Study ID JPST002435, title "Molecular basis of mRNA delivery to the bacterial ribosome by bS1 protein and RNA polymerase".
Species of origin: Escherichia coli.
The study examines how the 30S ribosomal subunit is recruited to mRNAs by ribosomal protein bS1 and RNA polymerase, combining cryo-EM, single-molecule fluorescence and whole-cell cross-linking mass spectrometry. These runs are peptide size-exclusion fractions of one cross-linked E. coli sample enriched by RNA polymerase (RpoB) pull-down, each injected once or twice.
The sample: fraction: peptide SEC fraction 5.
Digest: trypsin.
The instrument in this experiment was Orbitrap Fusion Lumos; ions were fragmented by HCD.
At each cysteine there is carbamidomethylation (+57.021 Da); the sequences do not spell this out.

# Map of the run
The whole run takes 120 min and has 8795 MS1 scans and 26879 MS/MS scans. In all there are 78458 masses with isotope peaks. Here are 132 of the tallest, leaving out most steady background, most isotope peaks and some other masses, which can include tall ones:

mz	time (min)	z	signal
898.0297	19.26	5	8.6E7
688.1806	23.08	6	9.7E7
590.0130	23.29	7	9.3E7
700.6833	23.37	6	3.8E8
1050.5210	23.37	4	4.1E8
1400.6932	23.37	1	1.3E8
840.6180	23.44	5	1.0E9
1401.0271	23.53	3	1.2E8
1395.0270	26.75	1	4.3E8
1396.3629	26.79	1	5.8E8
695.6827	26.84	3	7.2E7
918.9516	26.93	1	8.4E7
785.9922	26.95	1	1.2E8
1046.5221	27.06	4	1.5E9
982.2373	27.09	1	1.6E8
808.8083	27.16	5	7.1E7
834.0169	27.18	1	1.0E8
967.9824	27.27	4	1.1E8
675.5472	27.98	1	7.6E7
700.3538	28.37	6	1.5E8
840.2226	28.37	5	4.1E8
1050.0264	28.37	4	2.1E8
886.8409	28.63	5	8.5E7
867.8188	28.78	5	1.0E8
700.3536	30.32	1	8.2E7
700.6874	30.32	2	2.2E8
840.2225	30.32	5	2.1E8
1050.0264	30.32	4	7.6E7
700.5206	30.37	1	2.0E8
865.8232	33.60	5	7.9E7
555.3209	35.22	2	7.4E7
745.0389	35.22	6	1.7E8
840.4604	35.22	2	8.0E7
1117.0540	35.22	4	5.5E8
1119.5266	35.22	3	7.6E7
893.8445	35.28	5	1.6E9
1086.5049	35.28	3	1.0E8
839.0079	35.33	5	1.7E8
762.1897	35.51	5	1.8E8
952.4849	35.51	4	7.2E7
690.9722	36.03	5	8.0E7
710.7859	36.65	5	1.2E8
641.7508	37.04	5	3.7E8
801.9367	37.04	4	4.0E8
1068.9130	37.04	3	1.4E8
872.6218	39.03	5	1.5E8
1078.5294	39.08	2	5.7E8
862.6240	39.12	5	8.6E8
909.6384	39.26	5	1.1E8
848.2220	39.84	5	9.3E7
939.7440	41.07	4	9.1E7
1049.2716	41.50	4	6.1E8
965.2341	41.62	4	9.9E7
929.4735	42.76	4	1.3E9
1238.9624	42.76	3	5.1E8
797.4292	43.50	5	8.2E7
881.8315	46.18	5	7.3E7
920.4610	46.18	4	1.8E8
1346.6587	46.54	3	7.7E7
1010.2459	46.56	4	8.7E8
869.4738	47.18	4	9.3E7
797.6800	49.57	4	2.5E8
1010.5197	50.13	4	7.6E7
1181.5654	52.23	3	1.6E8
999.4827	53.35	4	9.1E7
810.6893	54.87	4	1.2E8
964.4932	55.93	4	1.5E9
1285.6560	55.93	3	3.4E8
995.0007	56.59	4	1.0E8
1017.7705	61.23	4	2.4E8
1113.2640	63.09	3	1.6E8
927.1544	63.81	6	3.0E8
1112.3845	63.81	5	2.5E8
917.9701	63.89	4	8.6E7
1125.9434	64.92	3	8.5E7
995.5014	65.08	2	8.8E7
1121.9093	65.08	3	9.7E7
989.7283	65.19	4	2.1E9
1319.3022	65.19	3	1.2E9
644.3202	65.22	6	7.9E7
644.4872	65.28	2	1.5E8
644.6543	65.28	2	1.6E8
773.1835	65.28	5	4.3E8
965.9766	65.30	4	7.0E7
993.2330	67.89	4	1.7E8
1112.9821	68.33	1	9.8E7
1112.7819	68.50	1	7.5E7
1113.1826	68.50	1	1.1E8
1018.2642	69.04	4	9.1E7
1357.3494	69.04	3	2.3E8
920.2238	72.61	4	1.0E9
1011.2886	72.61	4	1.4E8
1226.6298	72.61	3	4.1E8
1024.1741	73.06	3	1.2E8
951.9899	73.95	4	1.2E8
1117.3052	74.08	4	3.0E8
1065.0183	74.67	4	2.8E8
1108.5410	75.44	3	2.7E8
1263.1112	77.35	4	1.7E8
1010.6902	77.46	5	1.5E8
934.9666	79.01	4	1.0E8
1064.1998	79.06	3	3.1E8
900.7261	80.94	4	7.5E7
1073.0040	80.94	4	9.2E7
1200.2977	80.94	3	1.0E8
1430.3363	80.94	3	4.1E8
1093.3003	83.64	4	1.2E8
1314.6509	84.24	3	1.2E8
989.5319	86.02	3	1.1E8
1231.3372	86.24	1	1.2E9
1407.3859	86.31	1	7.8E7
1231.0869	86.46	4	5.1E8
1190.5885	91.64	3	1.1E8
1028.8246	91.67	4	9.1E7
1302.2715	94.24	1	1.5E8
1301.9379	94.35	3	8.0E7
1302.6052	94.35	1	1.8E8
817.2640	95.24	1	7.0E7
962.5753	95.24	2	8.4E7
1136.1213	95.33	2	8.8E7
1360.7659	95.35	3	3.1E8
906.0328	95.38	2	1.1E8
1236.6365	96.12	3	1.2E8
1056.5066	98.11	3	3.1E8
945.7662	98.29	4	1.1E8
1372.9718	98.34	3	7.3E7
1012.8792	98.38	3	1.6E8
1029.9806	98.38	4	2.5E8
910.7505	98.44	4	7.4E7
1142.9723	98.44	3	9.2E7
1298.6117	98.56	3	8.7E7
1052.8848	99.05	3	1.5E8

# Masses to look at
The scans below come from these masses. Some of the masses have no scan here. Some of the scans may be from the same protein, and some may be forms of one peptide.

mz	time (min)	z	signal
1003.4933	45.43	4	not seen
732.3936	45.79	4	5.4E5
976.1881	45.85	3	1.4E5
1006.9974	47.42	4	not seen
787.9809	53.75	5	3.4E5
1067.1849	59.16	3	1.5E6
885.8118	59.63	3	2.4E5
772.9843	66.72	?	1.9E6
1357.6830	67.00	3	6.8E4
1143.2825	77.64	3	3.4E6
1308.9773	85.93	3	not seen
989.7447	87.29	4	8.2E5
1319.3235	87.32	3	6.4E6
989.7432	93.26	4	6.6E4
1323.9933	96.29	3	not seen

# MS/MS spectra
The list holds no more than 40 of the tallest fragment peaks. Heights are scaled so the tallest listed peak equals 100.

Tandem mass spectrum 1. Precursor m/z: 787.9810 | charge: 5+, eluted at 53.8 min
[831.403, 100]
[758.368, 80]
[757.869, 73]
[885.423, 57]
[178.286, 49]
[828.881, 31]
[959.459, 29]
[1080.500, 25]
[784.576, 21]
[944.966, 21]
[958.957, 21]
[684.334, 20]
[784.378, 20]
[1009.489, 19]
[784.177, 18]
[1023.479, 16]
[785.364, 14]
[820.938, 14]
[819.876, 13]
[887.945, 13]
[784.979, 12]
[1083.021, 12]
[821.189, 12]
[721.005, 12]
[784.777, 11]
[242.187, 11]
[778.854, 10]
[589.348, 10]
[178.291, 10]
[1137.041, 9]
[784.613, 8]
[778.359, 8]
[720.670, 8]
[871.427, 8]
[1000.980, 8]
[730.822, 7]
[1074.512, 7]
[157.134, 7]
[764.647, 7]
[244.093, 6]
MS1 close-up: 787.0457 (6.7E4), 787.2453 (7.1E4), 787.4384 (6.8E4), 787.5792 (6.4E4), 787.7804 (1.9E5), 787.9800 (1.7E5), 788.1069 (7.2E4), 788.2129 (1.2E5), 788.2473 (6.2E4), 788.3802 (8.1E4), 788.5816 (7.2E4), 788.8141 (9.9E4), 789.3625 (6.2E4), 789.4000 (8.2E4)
Match: MM[+15.9949]RPGEPPTREAAESLFENLFFSEDRYDLSAVGR picked at isotope +2 (prob. 40%); alternatively M[+15.9949]MRPGEPPTREAAESLFENLFFSEDRYDLSAVGR picked at isotope +2 (prob. 30%); alternatively MMRP[+15.9949]GEPPTREAAESLFENLFFSEDRYDLSAVGR picked at isotope +2 (prob. 15%)
Protein: DNA-directed RNA polymerase subunit beta (rpoB, P0A8V4)
Fragment assignments, assuming the first:
| m/z | ion |
|---|---|
| 244.09 | internal-EN |
| 684.33 | y12 2+ |
| 720.67 | b19 3+ |
| 721.01 | b19 3+ isotope |
| 757.87 | y13 2+ |
| 758.37 | b20 3+ |
| 784.18 | precursor-NH3 5+ |
| 784.38 | precursor-NH3 5+ isotope |
| 784.58 | precursor-NH3 5+ 2nd isotope |
| 784.78 | precursor-NH3 5+ 3rd isotope |
| 785.36 | b14 2+ |
| 819.88 | b15-H2O 2+ |
| 828.88 | b15 2+ |
| 831.40 | y14 2+ |
| 885.42 | b16 2+ |
| 887.95 | y15 2+ |
| 944.97 | y16 2+ |
| 958.96 | b17 2+ |
| 959.46 | b17 2+ isotope |
| 1000.98 | y17-NH3 2+ |
| 1009.49 | y17 2+ |
| 1023.48 | b18 2+ |
| 1074.51 | y18-NH3 2+ |
| 1080.50 | b19 2+ |
| 1083.02 | y18 2+ |
| 1137.04 | b20 2+ |

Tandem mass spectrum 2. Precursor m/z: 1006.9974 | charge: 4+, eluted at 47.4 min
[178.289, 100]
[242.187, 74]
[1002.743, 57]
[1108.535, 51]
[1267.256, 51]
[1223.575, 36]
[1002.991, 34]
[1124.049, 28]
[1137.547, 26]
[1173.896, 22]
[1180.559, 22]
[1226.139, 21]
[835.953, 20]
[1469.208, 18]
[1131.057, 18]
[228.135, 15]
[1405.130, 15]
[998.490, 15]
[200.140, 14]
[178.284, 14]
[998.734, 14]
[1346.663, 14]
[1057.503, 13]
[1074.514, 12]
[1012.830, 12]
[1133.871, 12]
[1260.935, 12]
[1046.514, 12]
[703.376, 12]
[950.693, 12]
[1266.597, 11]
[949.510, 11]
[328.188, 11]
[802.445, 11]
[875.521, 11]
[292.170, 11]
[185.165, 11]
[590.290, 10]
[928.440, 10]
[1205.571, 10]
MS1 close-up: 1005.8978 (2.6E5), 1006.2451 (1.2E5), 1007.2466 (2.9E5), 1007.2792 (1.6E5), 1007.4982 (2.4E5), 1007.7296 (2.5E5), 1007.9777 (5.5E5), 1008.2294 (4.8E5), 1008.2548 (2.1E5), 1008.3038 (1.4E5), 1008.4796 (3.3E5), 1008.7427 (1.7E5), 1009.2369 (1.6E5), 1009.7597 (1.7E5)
Match: EAPEGTVKDIKEQEVYMGEIPLMTDNGTFVINGTE[+14.0157]R (prob. 35%)
Protein: DNA-directed RNA polymerase subunit beta (rpoB, P0A8V4), if the peptide is right
Fragment assignments:
| m/z | ion |
|---|---|
| 590.29 | y5 |
| 703.38 | y6 |
| 802.45 | y7 |
| 949.51 | y8 |
| 1002.74 | precursor-NH3 4+ |
| 1002.99 | b18 2+ |
| 1124.05 | b20 2+ |

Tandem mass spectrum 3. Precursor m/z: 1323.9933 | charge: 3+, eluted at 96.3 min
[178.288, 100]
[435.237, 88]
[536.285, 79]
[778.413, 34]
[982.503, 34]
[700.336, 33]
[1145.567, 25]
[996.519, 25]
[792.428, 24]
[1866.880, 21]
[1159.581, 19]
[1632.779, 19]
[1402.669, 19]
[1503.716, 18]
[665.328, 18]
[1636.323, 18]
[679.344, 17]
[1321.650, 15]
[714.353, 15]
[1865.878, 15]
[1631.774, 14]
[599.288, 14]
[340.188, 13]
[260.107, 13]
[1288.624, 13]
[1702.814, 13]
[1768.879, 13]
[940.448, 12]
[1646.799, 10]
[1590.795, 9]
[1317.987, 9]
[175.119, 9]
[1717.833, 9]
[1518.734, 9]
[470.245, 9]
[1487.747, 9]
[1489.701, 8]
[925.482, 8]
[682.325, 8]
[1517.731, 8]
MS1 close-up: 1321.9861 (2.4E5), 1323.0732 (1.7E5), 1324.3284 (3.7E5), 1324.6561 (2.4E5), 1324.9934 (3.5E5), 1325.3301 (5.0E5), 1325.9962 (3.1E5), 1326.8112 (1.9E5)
Match: VCPIETPE[+14.0157]GPNIGLINSLSVYAQTNE[+14.0157]YGFLETPYR (prob. 85%)
Protein: DNA-directed RNA polymerase subunit beta (rpoB, P0A8V4)
Fragment assignments:
| m/z | ion |
|---|---|
| 175.12 | y1 |
| 260.11 | b2 |
| 340.19 | internal-PIE |
| 435.24 | y3 |
| 470.25 | b4 |
| 536.29 | y4 |
| 599.29 | b5 |
| 665.33 | y5 |
| 682.33 | b6-H2O |
| 700.34 | b6 |
| 778.41 | y6 |
| 925.48 | y7 |
| 940.45 | b8 |
| 982.50 | y8 |
| 1145.57 | y9 |
| 1288.62 | y10 |
| 1317.99 | precursor-H2O 3+ |
| 1321.65 | b12 |
| 1402.67 | y11 |
| 1503.72 | y12 |
| 1631.77 | y13 |
| 1632.78 | y13 isotope |
| 1702.81 | y14 |
| 1865.88 | y15 |
| 1866.88 | y15 isotope |

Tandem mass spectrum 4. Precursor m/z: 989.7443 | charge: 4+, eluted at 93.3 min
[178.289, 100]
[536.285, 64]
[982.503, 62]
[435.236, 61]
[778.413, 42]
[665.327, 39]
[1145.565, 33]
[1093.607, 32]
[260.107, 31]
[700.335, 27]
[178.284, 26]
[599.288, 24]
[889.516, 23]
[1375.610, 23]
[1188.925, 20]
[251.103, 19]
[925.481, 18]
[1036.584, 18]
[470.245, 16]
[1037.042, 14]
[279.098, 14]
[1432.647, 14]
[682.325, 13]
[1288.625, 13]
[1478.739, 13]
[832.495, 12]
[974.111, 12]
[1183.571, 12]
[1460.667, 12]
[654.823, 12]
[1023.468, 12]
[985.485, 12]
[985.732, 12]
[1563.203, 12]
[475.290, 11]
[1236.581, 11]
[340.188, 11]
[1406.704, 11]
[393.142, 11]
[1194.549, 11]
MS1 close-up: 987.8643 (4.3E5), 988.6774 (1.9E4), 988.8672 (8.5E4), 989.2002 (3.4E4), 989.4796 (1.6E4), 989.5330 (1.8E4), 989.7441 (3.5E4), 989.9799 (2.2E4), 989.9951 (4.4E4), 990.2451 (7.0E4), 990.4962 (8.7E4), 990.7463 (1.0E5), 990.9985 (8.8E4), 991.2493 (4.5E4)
Match: none found

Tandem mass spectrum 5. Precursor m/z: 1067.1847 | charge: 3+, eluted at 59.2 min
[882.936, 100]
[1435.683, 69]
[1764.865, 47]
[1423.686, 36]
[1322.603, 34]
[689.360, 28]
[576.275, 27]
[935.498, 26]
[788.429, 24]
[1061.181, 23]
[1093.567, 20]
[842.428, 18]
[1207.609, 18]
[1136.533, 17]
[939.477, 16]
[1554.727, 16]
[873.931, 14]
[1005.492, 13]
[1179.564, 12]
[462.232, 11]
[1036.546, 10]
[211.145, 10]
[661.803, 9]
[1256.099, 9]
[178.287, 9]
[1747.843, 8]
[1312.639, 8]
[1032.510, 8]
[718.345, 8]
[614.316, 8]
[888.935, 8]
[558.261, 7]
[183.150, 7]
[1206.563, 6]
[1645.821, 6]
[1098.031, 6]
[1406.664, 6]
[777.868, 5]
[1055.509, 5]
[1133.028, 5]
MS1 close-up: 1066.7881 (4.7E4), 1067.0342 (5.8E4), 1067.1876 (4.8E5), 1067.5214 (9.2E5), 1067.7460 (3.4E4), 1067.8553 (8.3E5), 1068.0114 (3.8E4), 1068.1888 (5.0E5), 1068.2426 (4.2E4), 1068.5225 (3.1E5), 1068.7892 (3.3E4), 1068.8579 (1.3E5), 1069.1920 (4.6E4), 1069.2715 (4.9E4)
Match: DIKEQEVYMGEIPLMTDNGTFVINGTER (prob. 99%)
Protein: DNA-directed RNA polymerase subunit beta (rpoB, P0A8V4)
Fragment assignments:
| m/z | ion |
|---|---|
| 183.15 | internal-IP-CO |
| 211.15 | internal-IP |
| 462.23 | y4 |
| 558.26 | y5-H2O |
| 576.28 | y5 |
| 614.32 | b5 |
| 661.80 | b11 2+ |
| 689.36 | y6 |
| 718.35 | b12 2+ |
| 777.87 | y14 2+ |
| 788.43 | y7 |
| 842.43 | b7 |
| 873.93 | y16-H2O 2+ |
| 882.94 | y16 2+ |
| 888.94 | b15 2+ |
| 935.50 | y8 |
| 939.48 | y17 2+ |
| 1005.49 | b8 |
| 1032.51 | y19 2+ |
| 1036.55 | y9 |
| 1061.18 | precursor-H2O 3+ |
| 1093.57 | y10 |
| 1098.03 | y20 2+ |
| 1133.03 | b20 2+ |
| 1136.53 | b9 |
| 1179.56 | y21 2+ |
| 1206.56 | b21 2+ |
| 1207.61 | y11 |
| 1256.10 | b22 2+ |
| 1312.64 | b23 2+ |
| 1322.60 | b11 |
| 1406.66 | y13-NH3 |
| 1423.69 | y13 |
| 1435.68 | b12 |
| 1554.73 | y14 |
| 1645.82 | b14 |
| 1747.84 | y16-NH3 |
| 1764.87 | y16 |

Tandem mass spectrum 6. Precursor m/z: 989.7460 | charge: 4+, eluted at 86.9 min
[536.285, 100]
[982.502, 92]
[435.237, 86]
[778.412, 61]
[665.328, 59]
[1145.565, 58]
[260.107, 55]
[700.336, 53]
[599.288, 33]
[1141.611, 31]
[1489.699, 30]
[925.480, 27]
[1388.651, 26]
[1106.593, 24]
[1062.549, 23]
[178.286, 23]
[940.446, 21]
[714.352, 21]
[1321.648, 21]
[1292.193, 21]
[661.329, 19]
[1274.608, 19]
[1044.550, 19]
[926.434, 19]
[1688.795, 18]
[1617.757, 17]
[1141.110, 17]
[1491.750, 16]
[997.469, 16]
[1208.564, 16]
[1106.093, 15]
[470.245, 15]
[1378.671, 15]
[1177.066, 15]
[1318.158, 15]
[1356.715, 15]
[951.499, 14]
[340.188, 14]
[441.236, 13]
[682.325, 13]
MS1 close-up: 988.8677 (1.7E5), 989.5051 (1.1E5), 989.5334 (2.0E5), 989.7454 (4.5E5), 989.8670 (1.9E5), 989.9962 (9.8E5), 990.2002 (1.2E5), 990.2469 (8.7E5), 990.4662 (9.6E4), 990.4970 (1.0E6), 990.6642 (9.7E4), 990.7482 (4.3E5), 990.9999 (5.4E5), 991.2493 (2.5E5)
Compared with scan 3, the neutral mass is about 14.00 Da lighter. The peaks in common include scan 3's b12, y3, y4, y5, y6, y7, y8 and y9. Shifted by that mass: scan 3's y10 to 1274.61, y11 to 1388.65, y12 to 1489.70, y13 to 1617.76, y14 to 1688.80.
Match: VCPIETPE[+14.0157]GPNIGLINSLSVYAQTNEYGFLETPYR (prob. 85%)
Protein: DNA-directed RNA polymerase subunit beta (rpoB, P0A8V4)
Fragment assignments:
| m/z | ion |
|---|---|
| 260.11 | b2 |
| 340.19 | internal-PIE |
| 435.24 | y3 |
| 441.24 | internal-PIET |
| 470.25 | b4 |
| 536.29 | y4 |
| 599.29 | b5 |
| 665.33 | y5 |
| 682.33 | b6-H2O |
| 700.34 | b6 |
| 778.41 | y6 |
| 925.48 | y7 |
| 926.43 | y15 2+ |
| 940.45 | b8 |
| 982.50 | y8 |
| 997.47 | b9 |
| 1145.57 | y9 |
| 1208.56 | b11 |
| 1274.61 | y10 |
| 1318.16 | y23 2+ |
| 1321.65 | b12 |
| 1378.67 | b13 |
| 1388.65 | y11 |
| 1489.70 | y12 |
| 1491.75 | b14 |
| 1617.76 | y13 |
| 1688.80 | y14 |

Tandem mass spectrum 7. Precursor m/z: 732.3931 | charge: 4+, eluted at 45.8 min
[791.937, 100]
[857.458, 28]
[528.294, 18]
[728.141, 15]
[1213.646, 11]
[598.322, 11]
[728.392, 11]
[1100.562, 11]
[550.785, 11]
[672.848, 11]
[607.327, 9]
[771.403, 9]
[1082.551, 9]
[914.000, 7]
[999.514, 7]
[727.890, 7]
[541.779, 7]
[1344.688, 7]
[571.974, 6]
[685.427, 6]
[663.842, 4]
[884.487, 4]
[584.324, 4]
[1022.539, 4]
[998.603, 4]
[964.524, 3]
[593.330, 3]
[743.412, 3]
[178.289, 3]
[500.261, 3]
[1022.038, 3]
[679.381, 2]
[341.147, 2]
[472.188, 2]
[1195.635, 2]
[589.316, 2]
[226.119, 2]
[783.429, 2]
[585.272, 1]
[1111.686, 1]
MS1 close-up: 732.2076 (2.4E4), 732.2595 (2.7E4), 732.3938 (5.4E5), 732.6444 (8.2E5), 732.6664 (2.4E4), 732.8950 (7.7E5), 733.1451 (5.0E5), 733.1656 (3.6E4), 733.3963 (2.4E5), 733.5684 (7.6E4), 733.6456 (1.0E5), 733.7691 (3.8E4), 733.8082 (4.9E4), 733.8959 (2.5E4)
Match: ERLSLGDLDTLMPQDMINAKPISAAVK (prob. 90%)
Protein: DNA-directed RNA polymerase subunit beta (rpoB, P0A8V4)
Fragment assignments:
| m/z | ion |
|---|---|
| 226.12 | internal-PQ |
| 341.15 | internal-PQD |
| 472.19 | internal-MPQD |
| 500.26 | b9 2+ |
| 528.29 | y15 3+ |
| 541.78 | b10-H2O 2+ |
| 550.79 | b10 2+ |
| 571.97 | y16 3+ |
| 585.27 | internal-PQDMI |
| 598.32 | b11-H2O 2+ |
| 607.33 | b11 2+ |
| 663.84 | b12-H2O 2+ |
| 672.85 | b12 2+ |
| 679.38 | y13 2+ |
| 685.43 | y7 |
| 727.89 | precursor-H2O 4+ |
| 728.14 | precursor-NH3 4+ |
| 728.39 | precursor-NH3 4+ isotope |
| 743.41 | y14 2+ |
| 771.40 | b7 |
| 783.43 | y15-NH3 2+ |
| 791.94 | y15 2+ |
| 857.46 | y16 2+ |
| 884.49 | b8 |
| 914.00 | y17 2+ |
| 964.52 | y18 2+ |
| 998.60 | y10 |
| 999.51 | b9 |
| 1022.04 | y19 2+ |
| 1022.54 | y19 2+ isotope |
| 1082.55 | b10-H2O |
| 1100.56 | b10 |
| 1111.69 | y11 |
| 1195.64 | b11-H2O |
| 1213.65 | b11 |
| 1344.69 | b12 |

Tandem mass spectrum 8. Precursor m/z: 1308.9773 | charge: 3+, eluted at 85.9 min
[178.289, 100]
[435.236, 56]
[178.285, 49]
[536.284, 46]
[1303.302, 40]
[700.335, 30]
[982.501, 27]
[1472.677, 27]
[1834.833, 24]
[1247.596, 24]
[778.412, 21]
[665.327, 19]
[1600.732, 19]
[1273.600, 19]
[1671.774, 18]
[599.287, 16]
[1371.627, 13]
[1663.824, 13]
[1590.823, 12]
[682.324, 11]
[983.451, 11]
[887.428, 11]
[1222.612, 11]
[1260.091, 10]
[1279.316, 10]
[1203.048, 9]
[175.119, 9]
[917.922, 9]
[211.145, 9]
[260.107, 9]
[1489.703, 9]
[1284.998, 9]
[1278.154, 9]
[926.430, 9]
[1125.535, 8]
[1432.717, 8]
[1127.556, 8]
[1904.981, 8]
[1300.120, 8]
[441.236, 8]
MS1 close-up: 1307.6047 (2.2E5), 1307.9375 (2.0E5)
Compared with scan 6, this peptide measures about 31.04 Da lighter. Recurring here: that scan's b2, b5, b6, y3, y4, y5, y6 and y8.
Match: VCPIETPEGPNIGLINSLSVYAQTN[-17.0265]EYGFLETPYR (prob. 70%)
Protein: DNA-directed RNA polymerase subunit beta (rpoB, P0A8V4), if the peptide is right
Fragment assignments:
| m/z | ion |
|---|---|
| 175.12 | y1 |
| 211.15 | internal-PI |
| 260.11 | b2 |
| 435.24 | y3 |
| 441.24 | internal-PIET |
| 536.28 | y4 |
| 599.29 | b5 |
| 665.33 | y5 |
| 682.32 | b6-H2O |
| 700.34 | b6 |
| 778.41 | y6 |
| 917.92 | y15 2+ |
| 926.43 | b8 |
| 982.50 | y8 |
| 983.45 | b9 |
| 1127.56 | y9-H2O |
| 1222.61 | y33 3+ |
| 1303.30 | precursor-NH3 3+ |
| 1371.63 | y11 |
| 1472.68 | y12 |
| 1590.82 | b15 |
| 1600.73 | y13 |
| 1663.82 | y30 2+ |
| 1671.77 | y14 |
| 1834.83 | y15 |
| 1904.98 | b18 |

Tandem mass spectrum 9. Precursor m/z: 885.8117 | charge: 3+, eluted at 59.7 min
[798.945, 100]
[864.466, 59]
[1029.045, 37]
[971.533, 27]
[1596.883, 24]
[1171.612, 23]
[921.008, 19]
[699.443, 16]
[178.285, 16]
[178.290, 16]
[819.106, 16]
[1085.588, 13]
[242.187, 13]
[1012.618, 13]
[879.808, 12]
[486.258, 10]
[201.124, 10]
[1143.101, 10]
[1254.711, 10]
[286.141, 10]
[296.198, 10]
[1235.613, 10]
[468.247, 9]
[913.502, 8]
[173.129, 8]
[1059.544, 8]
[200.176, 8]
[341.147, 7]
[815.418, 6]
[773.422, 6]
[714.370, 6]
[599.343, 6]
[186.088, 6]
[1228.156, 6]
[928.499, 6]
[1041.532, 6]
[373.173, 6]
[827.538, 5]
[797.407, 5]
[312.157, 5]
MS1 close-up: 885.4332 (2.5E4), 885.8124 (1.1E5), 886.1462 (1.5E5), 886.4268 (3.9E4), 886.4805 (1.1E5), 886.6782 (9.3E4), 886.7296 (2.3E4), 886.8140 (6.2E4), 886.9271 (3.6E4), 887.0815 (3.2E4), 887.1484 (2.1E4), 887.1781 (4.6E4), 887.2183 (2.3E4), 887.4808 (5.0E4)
Match: not identified

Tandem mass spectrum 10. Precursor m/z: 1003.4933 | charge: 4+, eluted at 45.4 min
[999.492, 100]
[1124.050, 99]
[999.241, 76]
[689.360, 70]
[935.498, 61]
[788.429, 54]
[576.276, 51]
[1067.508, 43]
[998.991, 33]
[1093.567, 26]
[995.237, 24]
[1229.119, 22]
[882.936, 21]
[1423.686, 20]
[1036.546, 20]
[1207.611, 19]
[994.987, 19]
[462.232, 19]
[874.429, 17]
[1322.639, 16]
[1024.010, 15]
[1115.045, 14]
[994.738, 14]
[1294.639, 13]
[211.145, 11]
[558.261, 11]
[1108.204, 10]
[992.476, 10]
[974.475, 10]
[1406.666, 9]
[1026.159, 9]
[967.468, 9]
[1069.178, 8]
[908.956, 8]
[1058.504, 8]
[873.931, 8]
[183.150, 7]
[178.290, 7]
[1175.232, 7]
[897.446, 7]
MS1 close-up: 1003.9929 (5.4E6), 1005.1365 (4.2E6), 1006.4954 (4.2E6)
Against scan 5, the neutral mass is about 811.41 Da heavier. Shared peaks include scan 5's y6, y7, y8, y9, y10, y11, y13 and y16 2+. Moved by the same mass, divided by the ion's charge: that scan's b11 2+ to 1067.51 (b19 2+ here), b12 2+ to 1124.05 (b20 2+ here), b15 2+ to 1294.64 (b23 2+ here).
Match: EAPEGTVKDIKEQEVYMGEIPLMTDNGTFVINGTER (prob. 90%)
Protein: DNA-directed RNA polymerase subunit beta (rpoB, P0A8V4)
Fragment assignments:
| m/z | ion |
|---|---|
| 183.15 | internal-IP-CO |
| 211.15 | internal-IP |
| 462.23 | y4 |
| 558.26 | y5-H2O |
| 576.28 | y5 |
| 689.36 | y6 |
| 788.43 | y7 |
| 873.93 | y16-H2O 2+ |
| 874.43 | y16-NH3 2+ |
| 882.94 | y16 2+ |
| 908.96 | b16 2+ |
| 935.50 | y8 |
| 974.48 | b17 2+ |
| 992.48 | b27 3+ |
| 994.99 | y18-H2O 2+ |
| 998.99 | precursor-H2O 4+ |
| 999.24 | precursor-NH3 4+ |
| 999.49 | precursor-NH3 4+ isotope |
| 1026.16 | b28 3+ |
| 1036.55 | y9 |
| 1058.50 | b19-H2O 2+ |
| 1067.51 | b19 2+ |
| 1093.57 | y10 |
| 1108.20 | b30 3+ |
| 1115.05 | b20-H2O 2+ |
| 1124.05 | b20 2+ |
| 1207.61 | y11 |
| 1229.12 | b22 2+ |
| 1294.64 | b23 2+ |
| 1322.64 | y12 |
| 1406.67 | y13-NH3 |
| 1423.69 | y13 |

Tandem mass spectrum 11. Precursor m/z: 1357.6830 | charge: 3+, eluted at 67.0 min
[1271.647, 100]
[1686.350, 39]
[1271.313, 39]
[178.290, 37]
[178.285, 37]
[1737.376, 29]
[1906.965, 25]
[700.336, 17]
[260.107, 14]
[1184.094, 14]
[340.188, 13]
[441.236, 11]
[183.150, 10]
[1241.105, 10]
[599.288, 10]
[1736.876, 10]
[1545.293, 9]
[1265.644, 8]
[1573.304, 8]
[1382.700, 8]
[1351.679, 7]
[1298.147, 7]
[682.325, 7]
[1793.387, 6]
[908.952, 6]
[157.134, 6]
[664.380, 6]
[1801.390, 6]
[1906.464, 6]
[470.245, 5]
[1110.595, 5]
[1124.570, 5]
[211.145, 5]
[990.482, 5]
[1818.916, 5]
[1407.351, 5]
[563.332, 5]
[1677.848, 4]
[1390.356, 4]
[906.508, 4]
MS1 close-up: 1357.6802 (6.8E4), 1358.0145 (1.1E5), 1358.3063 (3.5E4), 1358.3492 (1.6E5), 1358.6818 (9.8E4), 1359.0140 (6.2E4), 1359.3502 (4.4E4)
Against scan 3, the neutral mass is about 101.07 Da heavier. The peaks in common include that scan's b2, b4, b5 and b6.
Match: VCPIETPEGPNIGLIN[+0.9840]SLSVYAQTNEYGFLETPYRK (prob. 70%); alternatively VCPIETPEGPNIGLINSLSVYAQTN[+0.9840]EYGFLETPYRK (prob. 5%)
Protein: DNA-directed RNA polymerase subunit beta (rpoB, P0A8V4), if the peptide is right
Fragment assignments, assuming the first:
| m/z | ion |
|---|---|
| 260.11 | b2 |
| 340.19 | internal-PIE |
| 441.24 | internal-PIET |
| 470.25 | b4 |
| 563.33 | y4 |
| 599.29 | b5 |
| 664.38 | y5 |
| 682.33 | b6-H2O |
| 700.34 | b6 |
| 906.51 | y7 |
| 908.95 | y15 2+ |
| 990.48 | y16 2+ |
| 1110.60 | y9 |
| 1241.11 | y21 2+ |
| 1271.31 | y34 3+ |
| 1271.65 | y34 3+ isotope |
| 1351.68 | precursor-H2O 3+ |
| 1382.70 | y24 2+ |
| 1573.30 | y28 2+ |
| 1677.85 | y30-NH3 2+ |
| 1686.35 | y30 2+ |
| 1736.88 | y31 2+ |
| 1737.38 | y31 2+ isotope |
| 1801.39 | y32 2+ |
| 1906.46 | y34 2+ |

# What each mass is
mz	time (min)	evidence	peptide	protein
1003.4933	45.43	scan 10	EAPEGTVKDIKEQEVYMGEIPLMTDNGTFVINGTER	rpoB
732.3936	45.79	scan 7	ERLSLGDLDTLMPQDMINAKPISAAVK	rpoB
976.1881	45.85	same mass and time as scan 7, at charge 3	ERLSLGDLDTLMPQDMINAKPISAAVK	rpoB
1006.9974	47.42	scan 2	EAPEGTVKDIKEQEVYMGEIPLMTDNGTFVINGTE[+14.0157]R (only a guess)	rpoB, if the peptide is right
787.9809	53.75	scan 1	MM[+15.9949]RPGEPPTREAAESLFENLFFSEDRYDLSAVGR picked at isotope +2 (site uncertain)	rpoB
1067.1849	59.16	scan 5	DIKEQEVYMGEIPLMTDNGTFVINGTER	rpoB
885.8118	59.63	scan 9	unlabelled	-
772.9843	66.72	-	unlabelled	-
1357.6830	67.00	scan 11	VCPIETPEGPNIGLIN[+0.9840]SLSVYAQTNEYGFLETPYRK (uncertain)	rpoB, if the peptide is right
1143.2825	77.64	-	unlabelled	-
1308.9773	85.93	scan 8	VCPIETPEGPNIGLINSLSVYAQTN[-17.0265]EYGFLETPYR (uncertain)	rpoB, if the peptide is right
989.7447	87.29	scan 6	VCPIETPE[+14.0157]GPNIGLINSLSVYAQTNEYGFLETPYR	rpoB
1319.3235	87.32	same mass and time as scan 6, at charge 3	VCPIETPE[+14.0157]GPNIGLINSLSVYAQTNEYGFLETPYR	rpoB
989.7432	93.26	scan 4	unlabelled	-
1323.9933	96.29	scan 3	VCPIETPE[+14.0157]GPNIGLINSLSVYAQTNE[+14.0157]YGFLETPYR	rpoB

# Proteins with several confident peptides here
- Scans 1, 3, 5, 6, 7 and 10: 5 peptides of DNA-directed RNA polymerase subunit beta (rpoB, P0A8V4). These scans cover residues 108-143, 369-402, 477-503 and 558-592 of its 1342 residues. Scans 2, 8 and 11 may belong here too.